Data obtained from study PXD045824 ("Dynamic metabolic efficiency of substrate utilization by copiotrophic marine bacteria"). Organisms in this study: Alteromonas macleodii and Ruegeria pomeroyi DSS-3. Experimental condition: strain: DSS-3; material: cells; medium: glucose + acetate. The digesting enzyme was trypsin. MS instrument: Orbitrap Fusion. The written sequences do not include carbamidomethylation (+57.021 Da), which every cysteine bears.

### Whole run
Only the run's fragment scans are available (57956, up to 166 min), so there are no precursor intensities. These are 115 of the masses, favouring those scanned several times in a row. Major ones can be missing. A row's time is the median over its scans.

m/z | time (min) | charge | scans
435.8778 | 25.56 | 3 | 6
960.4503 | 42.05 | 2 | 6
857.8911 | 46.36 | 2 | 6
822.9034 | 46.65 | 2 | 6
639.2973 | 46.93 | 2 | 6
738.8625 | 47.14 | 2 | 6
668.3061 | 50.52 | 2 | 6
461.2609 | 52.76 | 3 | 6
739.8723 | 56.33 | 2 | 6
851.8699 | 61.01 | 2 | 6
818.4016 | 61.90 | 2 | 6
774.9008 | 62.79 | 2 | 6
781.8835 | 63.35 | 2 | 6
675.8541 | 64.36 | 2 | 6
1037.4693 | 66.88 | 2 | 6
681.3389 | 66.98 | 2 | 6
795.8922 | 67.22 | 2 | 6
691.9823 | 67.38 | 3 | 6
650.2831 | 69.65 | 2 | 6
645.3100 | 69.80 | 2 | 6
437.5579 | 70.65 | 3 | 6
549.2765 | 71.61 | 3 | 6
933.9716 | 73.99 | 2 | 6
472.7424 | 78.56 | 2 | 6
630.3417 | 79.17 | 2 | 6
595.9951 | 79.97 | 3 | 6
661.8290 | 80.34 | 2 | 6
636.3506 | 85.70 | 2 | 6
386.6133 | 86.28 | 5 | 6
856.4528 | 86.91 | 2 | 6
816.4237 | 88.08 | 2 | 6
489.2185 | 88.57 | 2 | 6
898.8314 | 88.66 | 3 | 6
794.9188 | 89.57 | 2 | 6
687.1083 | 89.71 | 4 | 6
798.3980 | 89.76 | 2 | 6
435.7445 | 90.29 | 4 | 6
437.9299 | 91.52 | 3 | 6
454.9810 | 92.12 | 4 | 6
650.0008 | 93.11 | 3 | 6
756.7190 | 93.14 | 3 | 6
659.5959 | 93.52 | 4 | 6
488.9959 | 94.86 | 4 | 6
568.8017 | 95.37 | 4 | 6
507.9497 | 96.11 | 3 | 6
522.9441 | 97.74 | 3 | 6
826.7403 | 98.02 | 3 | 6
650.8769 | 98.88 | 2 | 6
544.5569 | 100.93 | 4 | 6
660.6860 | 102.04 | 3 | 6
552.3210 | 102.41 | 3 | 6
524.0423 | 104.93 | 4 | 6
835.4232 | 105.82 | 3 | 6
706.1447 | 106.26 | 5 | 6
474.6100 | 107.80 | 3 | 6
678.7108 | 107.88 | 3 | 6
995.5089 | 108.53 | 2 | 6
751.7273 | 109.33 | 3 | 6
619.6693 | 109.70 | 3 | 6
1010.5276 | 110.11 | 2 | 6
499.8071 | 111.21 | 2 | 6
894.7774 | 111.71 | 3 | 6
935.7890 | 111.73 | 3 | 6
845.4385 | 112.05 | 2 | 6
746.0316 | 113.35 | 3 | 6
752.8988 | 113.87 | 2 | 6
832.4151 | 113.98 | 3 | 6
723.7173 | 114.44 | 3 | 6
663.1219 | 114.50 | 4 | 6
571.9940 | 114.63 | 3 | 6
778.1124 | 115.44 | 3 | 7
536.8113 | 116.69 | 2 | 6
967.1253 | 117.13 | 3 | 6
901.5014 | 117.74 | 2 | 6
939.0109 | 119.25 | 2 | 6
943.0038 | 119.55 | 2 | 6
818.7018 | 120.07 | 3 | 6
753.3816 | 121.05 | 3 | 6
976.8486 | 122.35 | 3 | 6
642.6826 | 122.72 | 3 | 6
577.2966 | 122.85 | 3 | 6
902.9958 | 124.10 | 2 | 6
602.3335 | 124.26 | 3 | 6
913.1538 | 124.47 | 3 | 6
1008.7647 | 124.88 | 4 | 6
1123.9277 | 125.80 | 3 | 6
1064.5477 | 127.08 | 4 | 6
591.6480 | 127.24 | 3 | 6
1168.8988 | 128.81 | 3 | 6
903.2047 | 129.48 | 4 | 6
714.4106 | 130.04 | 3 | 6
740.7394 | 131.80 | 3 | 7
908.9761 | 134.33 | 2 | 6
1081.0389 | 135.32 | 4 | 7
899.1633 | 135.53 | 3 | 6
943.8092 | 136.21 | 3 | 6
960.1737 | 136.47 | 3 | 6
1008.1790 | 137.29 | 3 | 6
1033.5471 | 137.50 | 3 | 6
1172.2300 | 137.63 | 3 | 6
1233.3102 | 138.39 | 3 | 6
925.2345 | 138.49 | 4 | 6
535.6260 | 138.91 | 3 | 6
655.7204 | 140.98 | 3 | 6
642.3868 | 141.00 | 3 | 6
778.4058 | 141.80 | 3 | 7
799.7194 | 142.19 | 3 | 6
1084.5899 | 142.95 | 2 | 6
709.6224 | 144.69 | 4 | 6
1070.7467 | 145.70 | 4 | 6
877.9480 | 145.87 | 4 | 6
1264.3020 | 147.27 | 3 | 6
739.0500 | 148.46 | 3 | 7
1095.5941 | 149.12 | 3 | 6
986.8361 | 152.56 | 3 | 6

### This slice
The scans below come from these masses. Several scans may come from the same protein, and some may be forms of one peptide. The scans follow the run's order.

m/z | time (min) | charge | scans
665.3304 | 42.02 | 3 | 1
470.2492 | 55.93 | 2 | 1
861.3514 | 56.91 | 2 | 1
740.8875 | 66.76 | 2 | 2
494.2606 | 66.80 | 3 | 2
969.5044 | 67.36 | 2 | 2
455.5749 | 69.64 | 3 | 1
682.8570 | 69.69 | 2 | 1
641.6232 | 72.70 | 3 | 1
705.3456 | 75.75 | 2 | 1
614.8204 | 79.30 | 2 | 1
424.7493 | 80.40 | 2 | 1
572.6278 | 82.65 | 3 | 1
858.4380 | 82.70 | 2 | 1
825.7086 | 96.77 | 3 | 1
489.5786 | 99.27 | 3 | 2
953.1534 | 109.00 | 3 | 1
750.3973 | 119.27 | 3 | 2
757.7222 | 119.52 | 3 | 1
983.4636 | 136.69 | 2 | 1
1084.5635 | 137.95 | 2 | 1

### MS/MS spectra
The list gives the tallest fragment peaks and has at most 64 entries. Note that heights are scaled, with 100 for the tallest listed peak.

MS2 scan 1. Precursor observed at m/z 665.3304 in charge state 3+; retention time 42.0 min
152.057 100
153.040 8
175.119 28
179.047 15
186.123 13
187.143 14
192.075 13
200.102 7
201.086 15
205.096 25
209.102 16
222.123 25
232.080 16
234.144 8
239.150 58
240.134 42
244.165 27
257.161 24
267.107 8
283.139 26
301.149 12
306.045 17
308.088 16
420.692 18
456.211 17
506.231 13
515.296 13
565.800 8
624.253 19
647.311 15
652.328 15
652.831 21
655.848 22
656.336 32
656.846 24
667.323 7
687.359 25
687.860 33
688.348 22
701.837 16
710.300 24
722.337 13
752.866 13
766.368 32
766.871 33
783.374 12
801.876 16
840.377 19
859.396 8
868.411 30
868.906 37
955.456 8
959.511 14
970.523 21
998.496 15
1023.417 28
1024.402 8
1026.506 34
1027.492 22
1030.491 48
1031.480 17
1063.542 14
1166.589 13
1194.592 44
Plausible peptides: no reliable match

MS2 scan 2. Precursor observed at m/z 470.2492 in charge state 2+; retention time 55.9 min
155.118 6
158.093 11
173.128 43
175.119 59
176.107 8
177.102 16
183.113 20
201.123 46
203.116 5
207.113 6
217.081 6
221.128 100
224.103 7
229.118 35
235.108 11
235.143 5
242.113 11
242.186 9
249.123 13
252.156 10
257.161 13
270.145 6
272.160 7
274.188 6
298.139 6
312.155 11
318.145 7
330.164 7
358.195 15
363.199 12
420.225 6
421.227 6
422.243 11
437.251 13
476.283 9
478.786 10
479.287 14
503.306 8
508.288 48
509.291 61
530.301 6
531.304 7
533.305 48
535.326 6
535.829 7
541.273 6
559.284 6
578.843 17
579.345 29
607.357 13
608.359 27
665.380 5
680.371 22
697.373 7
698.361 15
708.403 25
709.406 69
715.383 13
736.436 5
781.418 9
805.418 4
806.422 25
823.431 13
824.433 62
Plausible peptides:
1. GTTFGITSR | secure
From: DNA-binding protein, putative (SPO2836, Q5LPL2)
Peaks accounted for: 175.12 = y1+ +R, 363.20 = y3+ +TS, 476.28 = y4+ +I, 533.31 = y5+ +G, 680.37 = y6+ +F, 781.42 = y7+ +T, 158.09 = y1-NH3+, 242.11 = b3-H2O+, 559.28 = b6-H2O+

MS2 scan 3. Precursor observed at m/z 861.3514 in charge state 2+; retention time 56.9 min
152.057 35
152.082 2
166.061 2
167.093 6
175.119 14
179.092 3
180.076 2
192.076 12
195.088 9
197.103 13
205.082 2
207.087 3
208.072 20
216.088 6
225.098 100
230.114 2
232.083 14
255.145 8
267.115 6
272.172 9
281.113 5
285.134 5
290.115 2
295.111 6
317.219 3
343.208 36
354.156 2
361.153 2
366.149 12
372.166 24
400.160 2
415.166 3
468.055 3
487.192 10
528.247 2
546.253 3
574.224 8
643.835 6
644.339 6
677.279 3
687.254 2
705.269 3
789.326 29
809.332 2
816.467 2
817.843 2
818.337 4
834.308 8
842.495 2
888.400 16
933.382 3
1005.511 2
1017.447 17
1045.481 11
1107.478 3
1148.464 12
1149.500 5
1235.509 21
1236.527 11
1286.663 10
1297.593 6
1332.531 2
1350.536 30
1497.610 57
Plausible peptides:
1. SHFDSMEVGCNDAPR | secure
From: Amino acid synthesis family protein (SPO0827, Q5LV75)
Peaks accounted for: 175.12 = y1+ +R, 272.17 = y2+ +P, 343.21 = y3+ +A, 789.33 = y7+, 888.40 = y8+ +V, 1017.45 = y9+ +E, 1148.46 = y10+ +M, 1235.51 = y11+ +S, 1350.54 = y12+ +D, 1497.61 = y13+ +F, 817.84 = y14++ +H, 225.10 = b2+ +SH, 372.17 = b3+ +F, 487.19 = b4+ +D, 574.22 = b5+ +S, 705.27 = b6+ +M, 834.31 = b7+ +E, 933.38 = b8+ +V, 255.15 = y2-NH3+, 1332.53 = y12-H2O+, 809.33 = y14-NH3++, 207.09 = b2-H2O+, 354.16 = b3-H2O+, 687.25 = b6-H2O+, 197.10 = a2+, 285.13 = internal HF, 400.16 = internal HFD

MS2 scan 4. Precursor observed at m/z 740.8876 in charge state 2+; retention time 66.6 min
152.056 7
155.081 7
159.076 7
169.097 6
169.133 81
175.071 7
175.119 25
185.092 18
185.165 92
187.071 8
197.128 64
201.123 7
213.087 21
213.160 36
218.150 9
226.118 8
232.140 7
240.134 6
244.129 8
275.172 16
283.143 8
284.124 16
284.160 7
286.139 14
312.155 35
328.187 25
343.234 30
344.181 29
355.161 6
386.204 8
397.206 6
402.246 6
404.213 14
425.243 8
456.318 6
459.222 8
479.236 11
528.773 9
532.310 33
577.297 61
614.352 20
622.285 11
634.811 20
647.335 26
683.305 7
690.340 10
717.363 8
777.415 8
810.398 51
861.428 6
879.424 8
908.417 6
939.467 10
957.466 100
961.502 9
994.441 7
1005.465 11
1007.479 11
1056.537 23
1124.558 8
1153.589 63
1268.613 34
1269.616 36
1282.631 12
Plausible peptides:
1. IVDPVFYDKEGAK | secure
From: Sarcosine oxidase, alpha subunit family (SPO2345, Q5LQY7)
Peaks accounted for: 218.15 = y2+ +AK, 275.17 = y3+ +G, 404.21 = y4+ +E, 532.31 = y5+ +K, 647.34 = y6+ +D, 810.40 = y7+ +Y, 957.47 = y8+ +F, 479.24 = y8++, 1056.54 = y9+ +V, 528.77 = y9++, 1153.59 = y10+ +P, 577.30 = y10++, 1268.61 = y11+ +D, 634.81 = y11++, 213.16 = b2+ +IV, 328.19 = b3+ +D, 425.24 = b4+ +P, 201.12 = y2-NH3+, 386.20 = y4-H2O+, 185.17 = a2+, 159.08 = internal EG-CO, 169.13 = internal PV-CO, 185.09 = internal DP-CO, 187.07 = internal EG, 197.13 = internal PV, 213.09 = internal DP, 244.13 = internal DK, 312.16 = internal VDP, 459.22 = internal DPVF, 622.29 = internal PVFYD, 1269.62 = y11+ M+1

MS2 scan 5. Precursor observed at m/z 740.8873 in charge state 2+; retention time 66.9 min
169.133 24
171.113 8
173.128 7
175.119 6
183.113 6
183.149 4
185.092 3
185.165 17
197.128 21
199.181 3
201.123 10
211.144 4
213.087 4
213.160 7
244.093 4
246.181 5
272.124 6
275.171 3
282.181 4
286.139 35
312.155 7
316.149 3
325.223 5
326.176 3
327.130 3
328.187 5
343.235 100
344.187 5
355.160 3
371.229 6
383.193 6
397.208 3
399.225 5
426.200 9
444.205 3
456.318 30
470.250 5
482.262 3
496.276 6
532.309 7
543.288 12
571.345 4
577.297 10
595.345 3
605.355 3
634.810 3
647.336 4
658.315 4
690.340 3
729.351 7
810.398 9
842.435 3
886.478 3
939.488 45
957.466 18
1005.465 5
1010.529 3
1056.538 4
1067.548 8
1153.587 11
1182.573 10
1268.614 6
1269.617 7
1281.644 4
Same precursor as scan 4 and at about the same time. Recurring here: scan 4's y6+, y7+, y8+, y9+, y10+, y10++, y11+ and y11++.
Plausible peptides:
1. IVDPVFYDKEGAK | secure
From: Sarcosine oxidase, alpha subunit family (SPO2345, Q5LQY7)
Peaks accounted for: 275.17 = y3+ +GAK, 532.31 = y5+ +KE, 647.34 = y6+ +D, 810.40 = y7+ +Y, 957.47 = y8+ +F, 1056.54 = y9+ +V, 1153.59 = y10+ +P, 577.30 = y10++, 1268.61 = y11+ +D, 634.81 = y11++, 213.16 = b2+ +IV, 328.19 = b3+ +D, 201.12 = y2-NH3+, 185.17 = a2+, 1269.62 = y11+ M+1
Another precursor seems to contribute: VTVDGAPLADAEPAR (2+, m/z 741.38): 175.12 = y1+, 543.29 = y5+, 658.32 = y6+, 729.35 = y7+, 842.44 = y8+, 939.49 = y9+, 1010.53 = y10+, 1067.55 = y11+, 1182.57 = y12+, 1281.64 = y13+

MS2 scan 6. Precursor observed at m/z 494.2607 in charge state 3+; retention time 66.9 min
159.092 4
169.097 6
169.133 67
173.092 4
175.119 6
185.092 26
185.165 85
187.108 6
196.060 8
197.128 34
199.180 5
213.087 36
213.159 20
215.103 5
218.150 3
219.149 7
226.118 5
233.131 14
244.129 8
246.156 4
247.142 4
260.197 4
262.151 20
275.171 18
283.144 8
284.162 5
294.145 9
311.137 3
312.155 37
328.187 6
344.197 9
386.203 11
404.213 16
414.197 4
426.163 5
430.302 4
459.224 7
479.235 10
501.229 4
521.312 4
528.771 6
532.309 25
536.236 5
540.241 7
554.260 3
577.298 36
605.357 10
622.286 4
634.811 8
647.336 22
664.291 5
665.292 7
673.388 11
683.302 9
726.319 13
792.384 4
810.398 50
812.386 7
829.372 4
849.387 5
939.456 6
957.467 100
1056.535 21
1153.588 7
Same neutral mass as scan 5, at another charge and at about the same time. Recurring here: scan 5's y5+, y6+, y7+, y8+, y9+, y10+, y10++ and y11++.
Plausible peptides:
1. IVDPVFYDKEGAK | secure
From: Sarcosine oxidase, alpha subunit family (SPO2345, Q5LQY7)
Peaks accounted for: 218.15 = y2+ +AK, 275.17 = y3+ +G, 404.21 = y4+ +E, 532.31 = y5+ +K, 647.34 = y6+ +D, 810.40 = y7+ +Y, 957.47 = y8+ +F, 479.24 = y8++, 1056.54 = y9+ +V, 528.77 = y9++, 1153.59 = y10+ +P, 577.30 = y10++, 634.81 = y11++ +D, 213.16 = b2+ +IV, 328.19 = b3+ +D, 386.20 = y4-H2O+, 792.38 = y7-H2O+, 939.46 = y8-H2O+, 185.17 = a2+, 169.13 = internal PV-CO, 185.09 = internal DP-CO, 187.11 = internal VD-CO, 197.13 = internal PV, 213.09 = internal DP, 215.10 = internal VD, 219.15 = internal VF-CO, 244.13 = internal DK, 247.14 = internal VF, 283.14 = internal FY-CO, 311.14 = internal FY, 312.16 = internal VDP, 344.20 = internal PVF, 426.16 = internal FYD, 459.22 = internal DPVF, 536.24 = internal YDKE, 554.26 = internal FYDK, 622.29 = internal PVFYD

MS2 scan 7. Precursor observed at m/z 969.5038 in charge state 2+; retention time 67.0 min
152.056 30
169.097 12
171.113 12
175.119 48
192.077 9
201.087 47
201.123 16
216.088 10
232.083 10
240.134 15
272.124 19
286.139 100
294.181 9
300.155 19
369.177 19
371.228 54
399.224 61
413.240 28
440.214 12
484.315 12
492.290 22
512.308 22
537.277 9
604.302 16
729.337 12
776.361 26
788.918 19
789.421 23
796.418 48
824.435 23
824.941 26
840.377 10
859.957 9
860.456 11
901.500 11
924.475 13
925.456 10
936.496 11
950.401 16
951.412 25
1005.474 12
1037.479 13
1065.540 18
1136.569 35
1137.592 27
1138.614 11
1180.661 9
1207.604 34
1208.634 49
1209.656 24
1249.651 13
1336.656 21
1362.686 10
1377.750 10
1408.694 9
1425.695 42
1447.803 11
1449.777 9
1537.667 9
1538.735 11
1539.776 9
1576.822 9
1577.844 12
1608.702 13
Plausible peptides: no confident match
Several fragments fit a peptide of similar m/z: VADILPKRDEAPAAEAAEA (2+, m/z 969.00): 171.11 = b2+, 286.14 = b3+, 399.22 = b4+, 512.31 = b5+, 729.34 = y8+, 1425.70 = y14+

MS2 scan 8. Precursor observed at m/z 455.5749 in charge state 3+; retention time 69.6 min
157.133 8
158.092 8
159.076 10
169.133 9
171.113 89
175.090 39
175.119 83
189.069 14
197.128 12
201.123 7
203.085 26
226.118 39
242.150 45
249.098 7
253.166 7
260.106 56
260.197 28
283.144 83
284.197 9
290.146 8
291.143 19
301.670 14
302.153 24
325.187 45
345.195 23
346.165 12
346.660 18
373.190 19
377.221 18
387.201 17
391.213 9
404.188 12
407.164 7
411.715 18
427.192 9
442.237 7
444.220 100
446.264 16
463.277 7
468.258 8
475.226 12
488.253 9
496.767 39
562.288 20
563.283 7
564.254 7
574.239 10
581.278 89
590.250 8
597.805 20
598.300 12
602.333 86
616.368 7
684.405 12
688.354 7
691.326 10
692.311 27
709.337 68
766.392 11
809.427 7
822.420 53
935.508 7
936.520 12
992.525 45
Plausible peptides:
1. GIAMGLIQHGPDR | secure
From: Sarcosine oxidase, alpha subunit family (SPO2345, Q5LQY7)
Peaks accounted for: 175.12 = y1+ +R, 290.15 = y2+ +D, 387.20 = y3+ +P, 444.22 = y4+ +G, 581.28 = y5+ +H, 291.14 = y5++, 709.34 = y6+ +Q, 822.42 = y7+ +I, 411.72 = y7++, 935.51 = y8+ +L, 468.26 = y8++, 992.53 = y9+ +G, 496.77 = y9++, 562.29 = y10++ +M, 597.81 = y11++ +A, 171.11 = b2+ +GI, 242.15 = b3+ +A, 373.19 = b4+ +M, 158.09 = y1-NH3+, 427.19 = y4-NH3+, 564.25 = y5-NH3+, 691.33 = y6-H2O+, 692.31 = y6-NH3+, 346.17 = y6-H2O++, 346.66 = y6-NH3++, 488.25 = y9-NH3++, 345.20 = a4+, 175.09 = internal AM-CO, 189.07 = internal MG, 203.09 = internal AM, 260.11 = internal AMG, 284.20 = internal GLI, 302.15 = internal MGL, 407.16 = internal HGPD

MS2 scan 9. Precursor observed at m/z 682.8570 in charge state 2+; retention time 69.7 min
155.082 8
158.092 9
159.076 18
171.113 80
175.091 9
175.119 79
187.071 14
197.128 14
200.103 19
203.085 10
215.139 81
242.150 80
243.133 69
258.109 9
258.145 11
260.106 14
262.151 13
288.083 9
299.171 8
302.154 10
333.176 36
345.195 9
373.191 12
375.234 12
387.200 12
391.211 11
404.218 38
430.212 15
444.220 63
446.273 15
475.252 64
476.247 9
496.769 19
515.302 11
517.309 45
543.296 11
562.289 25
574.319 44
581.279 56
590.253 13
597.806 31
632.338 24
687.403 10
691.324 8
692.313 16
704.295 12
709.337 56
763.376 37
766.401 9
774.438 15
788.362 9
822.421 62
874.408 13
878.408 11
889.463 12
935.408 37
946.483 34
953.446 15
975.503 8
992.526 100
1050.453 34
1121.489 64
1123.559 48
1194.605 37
The same neutral mass as scan 8, at another charge and at about the same time. Shared peaks include scan 8's y4+, y5+, y6+, y7+, y9+, y9++, y10++ and y11++.
Plausible peptides:
1. GIAMGLIQHGPDR | secure
From: Sarcosine oxidase, alpha subunit family (SPO2345, Q5LQY7)
Peaks accounted for: 175.12 = y1+ +R, 387.20 = y3+ +PD, 444.22 = y4+ +G, 581.28 = y5+ +H, 709.34 = y6+ +Q, 822.42 = y7+ +I, 992.53 = y9+ +GL, 496.77 = y9++, 1123.56 = y10+ +M, 562.29 = y10++, 1194.61 = y11+ +A, 597.81 = y11++, 171.11 = b2+ +GI, 242.15 = b3+ +A, 373.19 = b4+ +M, 430.21 = b5+ +G, 543.30 = b6+ +L, 158.09 = y1-NH3+, 691.32 = y6-H2O+, 692.31 = y6-NH3+, 975.50 = y9-NH3+, 345.20 = a4+, 515.30 = a6+, 155.08 = internal GP, 175.09 = internal AM-CO, 203.09 = internal AM, 260.11 = internal AMG, 302.15 = internal MGL
Another precursor seems to contribute: LEADGDMDAALSR (2+, m/z 682.31): 243.13 = b2+, 262.15 = y2+, 375.23 = y3+, 446.27 = y4+, 517.31 = y5+, 632.34 = y6+, 763.38 = y7+, 878.41 = y8+, 1050.45 = y10+, 1121.49 = y11+

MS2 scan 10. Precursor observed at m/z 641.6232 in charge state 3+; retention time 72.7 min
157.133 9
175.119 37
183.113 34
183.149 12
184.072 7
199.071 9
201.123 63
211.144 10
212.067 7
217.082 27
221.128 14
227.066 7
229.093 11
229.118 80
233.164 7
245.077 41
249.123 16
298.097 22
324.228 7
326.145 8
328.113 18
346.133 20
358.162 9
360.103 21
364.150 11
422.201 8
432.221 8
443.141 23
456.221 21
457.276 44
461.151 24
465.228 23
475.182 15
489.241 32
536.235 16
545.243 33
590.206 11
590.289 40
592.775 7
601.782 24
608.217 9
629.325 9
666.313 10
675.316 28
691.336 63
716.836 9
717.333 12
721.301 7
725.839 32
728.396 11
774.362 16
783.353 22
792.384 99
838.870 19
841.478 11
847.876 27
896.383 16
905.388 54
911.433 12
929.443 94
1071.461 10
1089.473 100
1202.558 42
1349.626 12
Plausible peptides:
1. IDEDTFLCHTTTGGAER | secure
From: Sarcosine oxidase, alpha subunit family (SPO2345, Q5LQY7)
Peaks accounted for: 175.12 = y1+ +R, 432.22 = y4+ +GAE, 489.24 = y5+ +G, 590.29 = y6+ +T, 691.34 = y7+ +T, 792.38 = y8+ +T, 929.44 = y9+ +H, 465.23 = y9++, 1089.47 = y10+ +C, 545.24 = y10++, 1202.56 = y11+ +L, 601.78 = y11++, 1349.63 = y12+ +F, 675.32 = y12++, 725.84 = y13++ +T, 783.35 = y14++ +D, 847.88 = y15++ +E, 905.39 = y16++ +D, 229.12 = b2+ +ID, 358.16 = b3+ +E, 721.30 = b6+ +DTF, 911.43 = y9-H2O+, 456.22 = y9-H2O++, 1071.46 = y10-H2O+, 536.24 = y10-H2O++, 592.78 = y11-H2O++, 666.31 = y12-H2O++, 716.84 = y13-H2O++, 717.33 = y13-NH3++, 838.87 = y15-H2O++, 896.38 = y16-H2O++, 201.12 = a2+, 199.07 = internal DT-H2O, 217.08 = internal DT, 221.13 = internal TF-CO, 227.07 = internal DE-H2O, 245.08 = internal DE, 249.12 = internal TF, 298.10 = internal CH, 360.10 = internal DED, 364.15 = internal DTF, 461.15 = internal DEDT
Another precursor seems to contribute: NNPLLVGDPGVGK (2+, m/z 640.35): 229.09 = b2+, 326.15 = b3+, 457.28 = y5+, 629.33 = y7+, 728.40 = y8+, 841.48 = y9+

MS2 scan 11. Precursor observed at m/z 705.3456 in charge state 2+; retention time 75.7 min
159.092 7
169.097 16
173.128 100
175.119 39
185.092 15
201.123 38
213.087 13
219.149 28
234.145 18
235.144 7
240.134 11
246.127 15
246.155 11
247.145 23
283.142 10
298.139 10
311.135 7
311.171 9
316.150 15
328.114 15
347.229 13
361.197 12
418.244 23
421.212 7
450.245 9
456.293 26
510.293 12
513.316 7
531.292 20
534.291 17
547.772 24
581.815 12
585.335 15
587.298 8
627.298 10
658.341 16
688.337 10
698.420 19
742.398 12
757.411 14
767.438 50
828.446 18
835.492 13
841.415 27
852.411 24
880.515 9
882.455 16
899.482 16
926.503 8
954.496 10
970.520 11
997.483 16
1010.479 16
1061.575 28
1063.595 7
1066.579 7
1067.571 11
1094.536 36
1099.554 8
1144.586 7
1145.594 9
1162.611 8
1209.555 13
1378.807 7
Plausible peptides:
1. SIDPDDGSLYLSK | secure
From: DNA-binding protein, putative (SPO2836, Q5LPL2)
Peaks accounted for: 234.15 = y2+ +SK, 347.23 = y3+ +L, 510.29 = y4+ +Y, 882.46 = y8+, 997.48 = y9+ +D, 1094.54 = y10+ +P, 547.77 = y10++, 1209.56 = y11+ +D, 201.12 = b2+ +SI, 316.15 = b3+ +D, 298.14 = b3-H2O+, 173.13 = a2+, 328.11 = internal DPD
Another precursor seems to contribute: TATREPANLFSAPQHEWR (3+, m/z 704.35): 175.12 = y1+, 361.20 = y2+, 627.30 = y4+, 841.42 = b8+, 852.41 = y6+, 954.50 = b9+, 1010.48 = y8+

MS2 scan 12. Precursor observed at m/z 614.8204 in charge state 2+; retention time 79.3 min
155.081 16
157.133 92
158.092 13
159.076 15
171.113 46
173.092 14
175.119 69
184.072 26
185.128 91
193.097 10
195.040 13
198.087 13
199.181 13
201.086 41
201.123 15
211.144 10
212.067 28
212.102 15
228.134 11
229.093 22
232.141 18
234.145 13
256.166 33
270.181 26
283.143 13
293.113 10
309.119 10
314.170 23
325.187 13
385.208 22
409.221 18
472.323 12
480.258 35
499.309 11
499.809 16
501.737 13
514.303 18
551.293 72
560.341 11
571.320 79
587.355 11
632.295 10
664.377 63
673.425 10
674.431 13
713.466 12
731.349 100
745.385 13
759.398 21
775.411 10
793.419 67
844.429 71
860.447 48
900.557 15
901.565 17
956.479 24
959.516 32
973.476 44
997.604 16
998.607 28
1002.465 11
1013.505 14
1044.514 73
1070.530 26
Plausible peptides:
1. ALAELCGPLER | secure
From: Glyoxalase-like domain-containing protein (SPO1106, Q5LUE8)
Peaks accounted for: 175.12 = y1+ +R, 514.30 = y4+ +PLE, 571.32 = y5+ +G, 731.35 = y6+ +C, 844.43 = y7+ +L, 973.48 = y8+ +E, 1044.51 = y9+ +A, 185.13 = b2+ +AL, 256.17 = b3+ +A, 385.21 = b4+ +E, 158.09 = y1-NH3+, 157.13 = a2+, 314.17 = internal LAE
Another precursor seems to contribute: GTGGYELAASFR (2+, m/z 614.80): 159.08 = b2+, 409.22 = y3+, 480.26 = y4+, 551.29 = y5+, 664.38 = y6+, 793.42 = y7+, 956.48 = y8+, 1013.51 = y9+, 1070.53 = y10+

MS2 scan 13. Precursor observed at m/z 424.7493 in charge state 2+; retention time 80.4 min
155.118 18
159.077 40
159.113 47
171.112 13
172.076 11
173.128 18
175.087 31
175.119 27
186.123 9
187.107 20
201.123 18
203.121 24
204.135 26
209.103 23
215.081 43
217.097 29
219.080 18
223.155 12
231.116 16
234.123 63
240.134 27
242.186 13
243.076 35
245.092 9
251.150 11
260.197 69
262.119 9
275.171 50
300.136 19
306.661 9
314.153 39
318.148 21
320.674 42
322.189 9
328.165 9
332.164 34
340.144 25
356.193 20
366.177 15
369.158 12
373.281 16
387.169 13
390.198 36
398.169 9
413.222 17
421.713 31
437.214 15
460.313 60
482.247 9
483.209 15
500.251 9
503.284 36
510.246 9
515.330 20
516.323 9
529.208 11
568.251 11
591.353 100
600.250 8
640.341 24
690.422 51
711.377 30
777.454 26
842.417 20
Plausible peptides:
1. ASVMSILK | secure
From: Amino acid synthesis family protein (SPO0827, Q5LV75)
Peaks accounted for: 260.20 = y2+ +LK, 373.28 = y3+ +I, 460.31 = y4+ +S, 591.35 = y5+ +M, 690.42 = y6+ +V, 777.45 = y7+ +S, 159.08 = b2+ +AS, 242.19 = y2-H2O+, 240.13 = b3-H2O+, 300.14 = internal SVM-H2O, 314.15 = internal MSI-H2O, 318.15 = internal SVM, 332.16 = internal MSI
Another precursor seems to contribute: NFGIMAHIDAGK (3+, m/z 425.22): 204.14 = y2+, 262.12 = b2+, 275.17 = y3+, 390.20 = y4+, 503.28 = y5+, 640.34 = y6+, 711.38 = y7+, 842.42 = y8+

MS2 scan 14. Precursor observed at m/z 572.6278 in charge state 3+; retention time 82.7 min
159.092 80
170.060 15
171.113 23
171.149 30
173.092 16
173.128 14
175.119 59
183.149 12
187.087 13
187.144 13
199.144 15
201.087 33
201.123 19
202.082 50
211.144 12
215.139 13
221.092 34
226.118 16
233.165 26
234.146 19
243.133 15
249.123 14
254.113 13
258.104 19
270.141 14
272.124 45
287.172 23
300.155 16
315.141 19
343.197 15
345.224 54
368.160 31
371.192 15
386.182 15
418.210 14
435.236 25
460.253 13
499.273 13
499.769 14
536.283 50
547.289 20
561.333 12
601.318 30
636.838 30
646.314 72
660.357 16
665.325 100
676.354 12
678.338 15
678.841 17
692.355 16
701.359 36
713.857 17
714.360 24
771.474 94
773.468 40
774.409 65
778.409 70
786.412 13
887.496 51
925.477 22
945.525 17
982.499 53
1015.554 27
Plausible peptides:
1. SGGLEAWQIKGEDGLR | secure
From: Amino acid synthesis family protein (SPO0827, Q5LV75)
Peaks accounted for: 175.12 = y1+ +R, 345.22 = y3+ +GL, 460.25 = y4+ +D, 646.31 = y6+ +GE, 774.41 = y7+ +K, 887.50 = y8+ +I, 1015.55 = y9+ +Q, 601.32 = y10++ +W, 636.84 = y11++ +A, 701.36 = y12++ +E, 786.41 = y14++ +GL, 202.08 = b3+ +SGG, 499.27 = y9-H2O++, 499.77 = y9-NH3++, 692.36 = y12-H2O++, 300.16 = internal GLE, 371.19 = internal GLEA, 386.18 = internal AWQ, 159.09 = immonium W
Another precursor seems to contribute: YGFIETPYR (2+, m/z 573.28): 221.09 = b2+, 368.16 = b3+, 435.24 = y3+, 536.28 = y4+, 665.33 = y5+, 778.41 = y6+, 925.48 = y7+, 982.50 = y8+

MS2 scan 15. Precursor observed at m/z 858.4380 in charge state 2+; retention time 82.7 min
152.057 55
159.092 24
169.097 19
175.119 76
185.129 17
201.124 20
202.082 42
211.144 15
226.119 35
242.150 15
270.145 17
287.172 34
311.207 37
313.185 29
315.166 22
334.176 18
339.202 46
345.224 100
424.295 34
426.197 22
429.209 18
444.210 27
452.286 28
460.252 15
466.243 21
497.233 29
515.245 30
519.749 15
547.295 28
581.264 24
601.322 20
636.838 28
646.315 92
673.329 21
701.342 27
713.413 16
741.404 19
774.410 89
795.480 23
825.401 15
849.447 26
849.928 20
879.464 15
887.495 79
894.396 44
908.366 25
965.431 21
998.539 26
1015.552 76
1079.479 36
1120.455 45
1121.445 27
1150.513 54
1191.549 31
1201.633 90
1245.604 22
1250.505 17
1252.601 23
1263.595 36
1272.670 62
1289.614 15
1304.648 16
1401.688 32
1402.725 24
Same neutral mass as scan 14, at another charge and at about the same time. Shared peaks include that scan's y3+, y4+, y6+, y7+, y8+, y9+, y10++ and y11++.
Plausible peptides:
1. SGGLEAWQIKGEDGLR | secure
From: Amino acid synthesis family protein (SPO0827, Q5LV75)
Peaks accounted for: 175.12 = y1+ +R, 345.22 = y3+ +GL, 460.25 = y4+ +D, 646.32 = y6+ +GE, 774.41 = y7+ +K, 887.50 = y8+ +I, 1015.55 = y9+ +Q, 1201.63 = y10+ +W, 601.32 = y10++, 1272.67 = y11+ +A, 636.84 = y11++, 202.08 = b3+ +SGG, 315.17 = b4+ +L, 444.21 = b5+ +E, 515.25 = b6+ +A, 426.20 = b5-H2O+, 497.23 = b6-H2O+, 287.17 = a4+, 849.93 = precursor-NH3++, 242.15 = internal QI, 159.09 = immonium W

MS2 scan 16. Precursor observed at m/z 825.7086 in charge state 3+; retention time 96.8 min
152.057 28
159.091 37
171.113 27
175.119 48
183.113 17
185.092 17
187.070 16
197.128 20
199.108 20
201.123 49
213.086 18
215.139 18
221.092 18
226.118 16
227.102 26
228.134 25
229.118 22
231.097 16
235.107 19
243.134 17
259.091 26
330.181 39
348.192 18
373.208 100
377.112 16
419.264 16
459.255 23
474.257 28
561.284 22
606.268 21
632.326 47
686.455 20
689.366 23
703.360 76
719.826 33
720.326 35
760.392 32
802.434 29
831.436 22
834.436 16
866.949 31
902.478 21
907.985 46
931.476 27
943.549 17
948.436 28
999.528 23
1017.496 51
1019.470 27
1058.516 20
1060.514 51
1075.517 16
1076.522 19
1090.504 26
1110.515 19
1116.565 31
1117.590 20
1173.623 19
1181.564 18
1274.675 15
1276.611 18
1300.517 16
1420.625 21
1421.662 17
Plausible peptides: none found

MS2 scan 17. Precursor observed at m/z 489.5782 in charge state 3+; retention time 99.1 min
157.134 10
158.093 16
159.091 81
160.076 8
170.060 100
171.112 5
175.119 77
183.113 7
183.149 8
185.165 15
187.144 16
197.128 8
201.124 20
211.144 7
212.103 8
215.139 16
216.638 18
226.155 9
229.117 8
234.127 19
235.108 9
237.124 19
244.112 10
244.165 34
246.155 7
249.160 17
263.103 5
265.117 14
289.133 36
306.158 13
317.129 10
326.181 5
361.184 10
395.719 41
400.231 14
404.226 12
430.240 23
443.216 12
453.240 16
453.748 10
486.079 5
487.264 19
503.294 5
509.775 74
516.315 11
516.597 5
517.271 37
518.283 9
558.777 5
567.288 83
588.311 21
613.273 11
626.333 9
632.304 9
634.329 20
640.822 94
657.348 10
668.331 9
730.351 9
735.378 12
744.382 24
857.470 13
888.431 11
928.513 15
Plausible peptides:
1. WFDLDRFSGPAR | secure
From: Glyoxalase-like domain-containing protein (SPO1106, Q5LUE8)
Peaks accounted for: 175.12 = y1+ +R, 246.16 = y2+ +A, 400.23 = y4+ +GP, 487.26 = y5+ +S, 634.33 = y6+ +F, 395.72 = y7++ +R, 509.78 = y9++ +LD, 567.29 = y10++ +D, 640.82 = y11++ +F, 158.09 = y1-NH3+, 326.18 = y3-NH3+, 888.43 = y8-NH3+, 558.78 = y10-NH3++, 632.30 = y11-NH3++, 306.16 = a2+, 201.12 = internal DL-CO, 229.12 = internal DL, 235.11 = internal FS, 263.10 = internal FD, 159.09 = immonium W

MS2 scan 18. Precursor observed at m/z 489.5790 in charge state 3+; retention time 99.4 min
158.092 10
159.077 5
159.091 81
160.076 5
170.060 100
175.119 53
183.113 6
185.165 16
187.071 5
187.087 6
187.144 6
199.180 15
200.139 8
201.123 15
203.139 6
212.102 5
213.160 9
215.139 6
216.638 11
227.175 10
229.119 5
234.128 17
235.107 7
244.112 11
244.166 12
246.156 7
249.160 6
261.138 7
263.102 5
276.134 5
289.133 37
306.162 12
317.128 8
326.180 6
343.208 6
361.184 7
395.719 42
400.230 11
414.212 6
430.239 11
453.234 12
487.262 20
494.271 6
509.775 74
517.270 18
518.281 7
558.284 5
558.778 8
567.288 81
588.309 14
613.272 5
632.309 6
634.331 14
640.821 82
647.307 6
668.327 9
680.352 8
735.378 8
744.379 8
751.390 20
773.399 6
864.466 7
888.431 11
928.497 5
The same precursor as scan 17 and at about the same time. Shared peaks include that scan's y2+, y4+, y5+, y6+, y7++, y9++, y10++ and y11++.
Plausible peptides:
1. WFDLDRFSGPAR | secure
From: Glyoxalase-like domain-containing protein (SPO1106, Q5LUE8)
Peaks accounted for: 175.12 = y1+ +R, 246.16 = y2+ +A, 343.21 = y3+ +P, 400.23 = y4+ +G, 487.26 = y5+ +S, 634.33 = y6+ +F, 395.72 = y7++ +R, 453.23 = y8++ +D, 509.78 = y9++ +L, 567.29 = y10++ +D, 640.82 = y11++ +F, 158.09 = y1-NH3+, 326.18 = y3-NH3+, 773.40 = y7-NH3+, 888.43 = y8-NH3+, 558.28 = y10-H2O++, 558.78 = y10-NH3++, 632.31 = y11-NH3++, 306.16 = a2+, 201.12 = internal DL-CO, 229.12 = internal DL, 235.11 = internal FS, 263.10 = internal FD, 159.09 = immonium W
Another precursor seems to contribute: ILAWAFTR (2+, m/z 489.28): 227.18 = b2+, 494.27 = y4+, 680.35 = y5+, 751.39 = y6+, 864.47 = y7+

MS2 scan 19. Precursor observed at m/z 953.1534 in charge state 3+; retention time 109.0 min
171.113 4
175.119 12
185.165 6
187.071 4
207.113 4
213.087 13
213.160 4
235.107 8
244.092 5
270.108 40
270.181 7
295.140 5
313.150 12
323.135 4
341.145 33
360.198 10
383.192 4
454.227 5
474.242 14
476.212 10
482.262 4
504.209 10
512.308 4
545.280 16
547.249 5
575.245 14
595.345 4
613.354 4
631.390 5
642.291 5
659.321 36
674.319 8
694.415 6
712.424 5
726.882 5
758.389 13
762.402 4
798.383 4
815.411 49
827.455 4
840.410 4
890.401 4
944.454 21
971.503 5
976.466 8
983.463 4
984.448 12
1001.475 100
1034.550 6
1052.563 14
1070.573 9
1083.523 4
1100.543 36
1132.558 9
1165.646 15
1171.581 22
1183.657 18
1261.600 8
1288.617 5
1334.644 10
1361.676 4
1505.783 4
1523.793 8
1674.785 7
Plausible peptides:
1. LVGLETVDGSVLPDGAYAVGEGVNANGQR | secure
From: Sarcosine oxidase, alpha subunit family (SPO2345, Q5LQY7)
Peaks accounted for: 175.12 = y1+ +R, 360.20 = y3+ +GQ, 474.24 = y4+ +N, 545.28 = y5+ +A, 659.32 = y6+ +N, 758.39 = y7+ +V, 815.41 = y8+ +G, 944.45 = y9+ +E, 1001.48 = y10+ +G, 1100.54 = y11+ +V, 1171.58 = y12+ +A, 1334.64 = y13+ +Y, 1674.79 = y17+, 213.16 = b2+ +LV, 270.18 = b3+ +G, 512.31 = b5+ +LE, 613.35 = b6+ +T, 712.42 = b7+ +V, 827.46 = b8+ +D, 971.50 = b10+ +GS, 1070.57 = b11+ +V, 1183.66 = b12+ +L, 1523.79 = b16+, 642.29 = y6-NH3+, 798.38 = y8-NH3+, 983.46 = y10-H2O+, 984.45 = y10-NH3+, 1083.52 = y11-NH3+, 595.35 = b6-H2O+, 694.42 = b7-H2O+, 1052.56 = b11-H2O+, 1165.65 = b12-H2O+, 1505.78 = b16-H2O+, 185.17 = a2+, 171.11 = internal GL, 187.07 = internal GE, 207.11 = internal AY-CO, 213.09 = internal PD, 235.11 = internal AY, 244.09 = internal DGA, 270.11 = internal PDG, 341.15 = internal PDGA, 383.19 = internal LPDG, 504.21 = internal PDGAY, 575.25 = internal PDGAYA
Another precursor seems to contribute: VKVNDGPFEGFDGMVEGVDDDSQKLR (3+, m/z 951.78): 631.39 = y5+, 976.47 = y8+, 1132.56 = y10+, 1261.60 = y11+

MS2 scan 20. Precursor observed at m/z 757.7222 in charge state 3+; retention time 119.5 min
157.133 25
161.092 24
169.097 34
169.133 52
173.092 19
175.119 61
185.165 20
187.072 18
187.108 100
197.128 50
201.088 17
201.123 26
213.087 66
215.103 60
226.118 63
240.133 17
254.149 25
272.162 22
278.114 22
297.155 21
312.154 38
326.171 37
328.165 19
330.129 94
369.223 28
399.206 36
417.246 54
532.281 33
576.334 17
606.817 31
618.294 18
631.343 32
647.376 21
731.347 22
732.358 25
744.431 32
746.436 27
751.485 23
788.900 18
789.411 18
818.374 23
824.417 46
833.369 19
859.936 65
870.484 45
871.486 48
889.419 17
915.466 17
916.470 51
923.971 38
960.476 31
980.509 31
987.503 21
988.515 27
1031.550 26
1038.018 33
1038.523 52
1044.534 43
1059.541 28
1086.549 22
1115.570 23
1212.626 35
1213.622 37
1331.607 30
Plausible peptides: not identified

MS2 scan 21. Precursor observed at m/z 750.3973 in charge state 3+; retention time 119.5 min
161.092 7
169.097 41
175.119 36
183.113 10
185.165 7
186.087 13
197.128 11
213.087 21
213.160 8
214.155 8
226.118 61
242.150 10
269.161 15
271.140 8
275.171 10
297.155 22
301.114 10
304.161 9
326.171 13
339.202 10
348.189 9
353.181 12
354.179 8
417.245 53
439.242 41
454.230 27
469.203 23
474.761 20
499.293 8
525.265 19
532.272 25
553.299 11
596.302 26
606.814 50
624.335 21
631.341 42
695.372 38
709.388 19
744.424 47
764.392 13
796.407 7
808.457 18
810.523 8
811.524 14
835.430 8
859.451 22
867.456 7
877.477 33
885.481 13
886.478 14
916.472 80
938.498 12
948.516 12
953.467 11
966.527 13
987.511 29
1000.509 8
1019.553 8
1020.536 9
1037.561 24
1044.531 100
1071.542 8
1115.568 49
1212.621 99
Plausible peptides:
1. VPDLQAALSAAPAGAGDIVDLER | secure
From: Glyoxalase-like domain-containing protein (SPO1106, Q5LUE8)
Peaks accounted for: 175.12 = y1+ +R, 304.16 = y2+ +E, 417.25 = y3+ +L, 532.27 = y4+ +D, 631.34 = y5+ +V, 744.42 = y6+ +I, 859.45 = y7+ +D, 916.47 = y8+ +G, 987.51 = y9+ +A, 1044.53 = y10+ +G, 1115.57 = y11+ +A, 1212.62 = y12+ +P, 606.81 = y12++, 197.13 = b2+ +VP, 553.30 = b5+ +DLQ, 624.34 = b6+ +A, 695.37 = b7+ +A, 808.46 = b8+ +L, 966.53 = b10+ +SA, 1037.56 = b11+ +A, 877.48 = b9-H2O+, 948.52 = b10-H2O+, 1019.55 = b11-H2O+, 1020.54 = b11-NH3+, 169.10 = internal AP, 185.17 = internal IV-CO, 186.09 = internal GAG, 213.09 = internal PD, 213.16 = internal IV, 214.16 = internal LQ-CO, 226.12 = internal PAG, 242.15 = internal LQ, 271.14 = internal QAA, 297.16 = internal APAG, 301.11 = internal GAGD, 326.17 = internal PDL, 354.18 = internal PAGAG, 454.23 = internal PDLQ, 469.20 = internal PAGAGD, 525.27 = internal PDLQA, 596.30 = internal PDLQAA

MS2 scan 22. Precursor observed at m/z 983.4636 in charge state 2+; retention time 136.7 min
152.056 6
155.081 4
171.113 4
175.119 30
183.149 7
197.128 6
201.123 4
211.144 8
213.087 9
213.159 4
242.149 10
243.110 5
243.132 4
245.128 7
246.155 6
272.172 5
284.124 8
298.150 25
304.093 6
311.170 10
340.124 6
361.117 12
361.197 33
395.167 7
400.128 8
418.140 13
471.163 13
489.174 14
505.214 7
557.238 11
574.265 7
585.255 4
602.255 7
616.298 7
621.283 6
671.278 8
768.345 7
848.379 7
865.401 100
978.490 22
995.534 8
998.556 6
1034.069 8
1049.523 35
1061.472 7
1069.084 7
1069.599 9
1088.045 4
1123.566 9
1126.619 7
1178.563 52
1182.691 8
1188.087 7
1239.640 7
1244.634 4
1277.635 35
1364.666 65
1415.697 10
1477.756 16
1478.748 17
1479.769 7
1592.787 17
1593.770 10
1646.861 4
Plausible peptides:
1. AGGGMDLSVEALPFMEWR | secure
From: Sarcosine oxidase, alpha subunit family (SPO2345, Q5LQY7)
Peaks accounted for: 175.12 = y1+ +R, 361.20 = y2+ +W, 621.28 = y4+ +ME, 768.35 = y5+ +F, 865.40 = y6+ +P, 978.49 = y7+ +L, 1049.52 = y8+ +A, 1178.56 = y9+ +E, 1277.64 = y10+ +V, 1364.67 = y11+ +S, 1477.76 = y12+ +L, 1592.79 = y13+ +D, 243.11 = b4+, 489.17 = b6+ +MD, 602.26 = b7+ +L, 848.38 = y6-NH3+, 471.16 = b6-H2O+, 671.28 = b8-H2O+, 574.27 = a7+, 183.15 = internal LP-CO, 201.12 = internal LS, 211.14 = internal LP, 245.13 = internal PF, 361.12 = internal GGMD, 505.21 = internal PFME, 1478.75 = y12+ M+1

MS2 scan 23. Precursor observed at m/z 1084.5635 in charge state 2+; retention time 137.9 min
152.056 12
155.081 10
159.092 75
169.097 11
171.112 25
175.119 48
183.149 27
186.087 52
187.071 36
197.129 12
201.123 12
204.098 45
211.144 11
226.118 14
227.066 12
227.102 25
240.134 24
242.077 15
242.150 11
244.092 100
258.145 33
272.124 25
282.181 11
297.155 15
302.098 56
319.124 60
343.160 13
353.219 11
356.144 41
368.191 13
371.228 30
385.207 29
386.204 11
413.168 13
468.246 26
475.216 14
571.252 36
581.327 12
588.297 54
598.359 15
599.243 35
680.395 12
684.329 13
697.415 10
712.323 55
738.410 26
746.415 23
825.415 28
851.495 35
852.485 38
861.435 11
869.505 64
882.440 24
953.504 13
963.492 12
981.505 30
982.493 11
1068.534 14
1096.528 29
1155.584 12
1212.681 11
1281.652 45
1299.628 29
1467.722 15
Plausible peptides:
1. LGSLLNVTAPEEGWILGVDQG | secure
From: Molybdopterin guanine dinucleotide synthesis (SPO0309, Q5LX89)
Peaks accounted for: 204.10 = y2+ +QG, 319.12 = y3+ +D, 475.22 = y5+ +GV, 588.30 = y6+ +L, 1299.63 = y12+, 171.11 = b2+ +LG, 258.15 = b3+ +S, 371.23 = b4+ +L, 598.36 = b6+ +LN, 697.42 = b7+ +V, 869.51 = b9+ +TA, 1281.65 = b13+, 1467.72 = b14+ +W, 186.09 = y2-H2O+, 187.07 = y2-NH3+, 302.10 = y3-NH3+, 240.13 = b3-H2O+, 353.22 = b4-H2O+, 581.33 = b6-NH3+, 680.40 = b7-NH3+, 851.50 = b9-H2O+, 852.49 = b9-NH3+, 169.10 = internal AP, 201.12 = internal SL, 227.10 = internal PE, 244.09 = internal DQ, 272.12 = internal GVD, 343.16 = internal VDQ, 356.14 = internal PEE, 385.21 = internal LGVD, 386.20 = internal NVTA, 413.17 = internal PEEG, 599.24 = internal PEEGW, 712.32 = internal PEEGWI, 159.09 = immonium W

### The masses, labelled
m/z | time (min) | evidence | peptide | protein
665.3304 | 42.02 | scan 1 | unknown | -
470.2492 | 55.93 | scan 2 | GTTFGITSR | DNA-binding protein, putative (Q5LPL2)
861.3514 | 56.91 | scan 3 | SHFDSMEVGCNDAPR | Amino acid synthesis family protein (Q5LV75)
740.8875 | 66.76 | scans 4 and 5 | IVDPVFYDKEGAK | Sarcosine oxidase, alpha subunit family (Q5LQY7)
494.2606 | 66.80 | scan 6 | IVDPVFYDKEGAK | Sarcosine oxidase, alpha subunit family (Q5LQY7)
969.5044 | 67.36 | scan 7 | unknown | -
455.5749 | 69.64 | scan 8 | GIAMGLIQHGPDR | Sarcosine oxidase, alpha subunit family (Q5LQY7)
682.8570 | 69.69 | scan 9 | GIAMGLIQHGPDR | Sarcosine oxidase, alpha subunit family (Q5LQY7)
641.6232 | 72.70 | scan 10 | IDEDTFLCHTTTGGAER | Sarcosine oxidase, alpha subunit family (Q5LQY7)
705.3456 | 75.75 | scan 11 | SIDPDDGSLYLSK | DNA-binding protein, putative (Q5LPL2)
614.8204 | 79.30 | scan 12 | ALAELCGPLER | Glyoxalase-like domain-containing protein (Q5LUE8)
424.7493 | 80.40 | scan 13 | ASVMSILK | Amino acid synthesis family protein (Q5LV75)
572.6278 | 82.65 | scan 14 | SGGLEAWQIKGEDGLR | Amino acid synthesis family protein (Q5LV75)
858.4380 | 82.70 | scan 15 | SGGLEAWQIKGEDGLR | Amino acid synthesis family protein (Q5LV75)
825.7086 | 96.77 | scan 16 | unknown | -
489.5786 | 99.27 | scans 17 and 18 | WFDLDRFSGPAR | Glyoxalase-like domain-containing protein (Q5LUE8)
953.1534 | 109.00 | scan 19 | LVGLETVDGSVLPDGAYAVGEGVNANGQR | Sarcosine oxidase, alpha subunit family (Q5LQY7)
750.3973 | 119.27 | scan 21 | VPDLQAALSAAPAGAGDIVDLER | Glyoxalase-like domain-containing protein (Q5LUE8)
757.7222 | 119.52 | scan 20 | unknown | -
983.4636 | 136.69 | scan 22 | AGGGMDLSVEALPFMEWR | Sarcosine oxidase, alpha subunit family (Q5LQY7)
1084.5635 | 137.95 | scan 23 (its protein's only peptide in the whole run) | LGSLLNVTAPEEGWILGVDQG | Molybdopterin guanine dinucleotide synthesis (Q5LX89) (rests on one peptide)

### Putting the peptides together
- Scans 2 and 11: 2 peptides of DNA-binding protein, putative (SPO2836, Q5LPL2). These scans cover residues 146-158 and 201-209 of its 263 residues.
- Scans 3, 13, 14 and 15: 3 peptides of Amino acid synthesis family protein (SPO0827, Q5LV75). These scans cover residues 33-40, 146-160 and 180-195 of its 195 residues.
- Scans 4, 5, 6, 8, 9, 10, 19 and 22: 5 peptides of Sarcosine oxidase, alpha subunit family (SPO2345, Q5LQY7). These scans cover residues 725-741, 789-806, 918-946, 964-976 and 995-1007 of its 1010 residues.
- Scans 12, 17, 18 and 21: 3 peptides of Glyoxalase-like domain-containing protein (SPO1106, Q5LUE8). These scans cover residues 69-80, 88-110 and 166-176 of its 200 residues.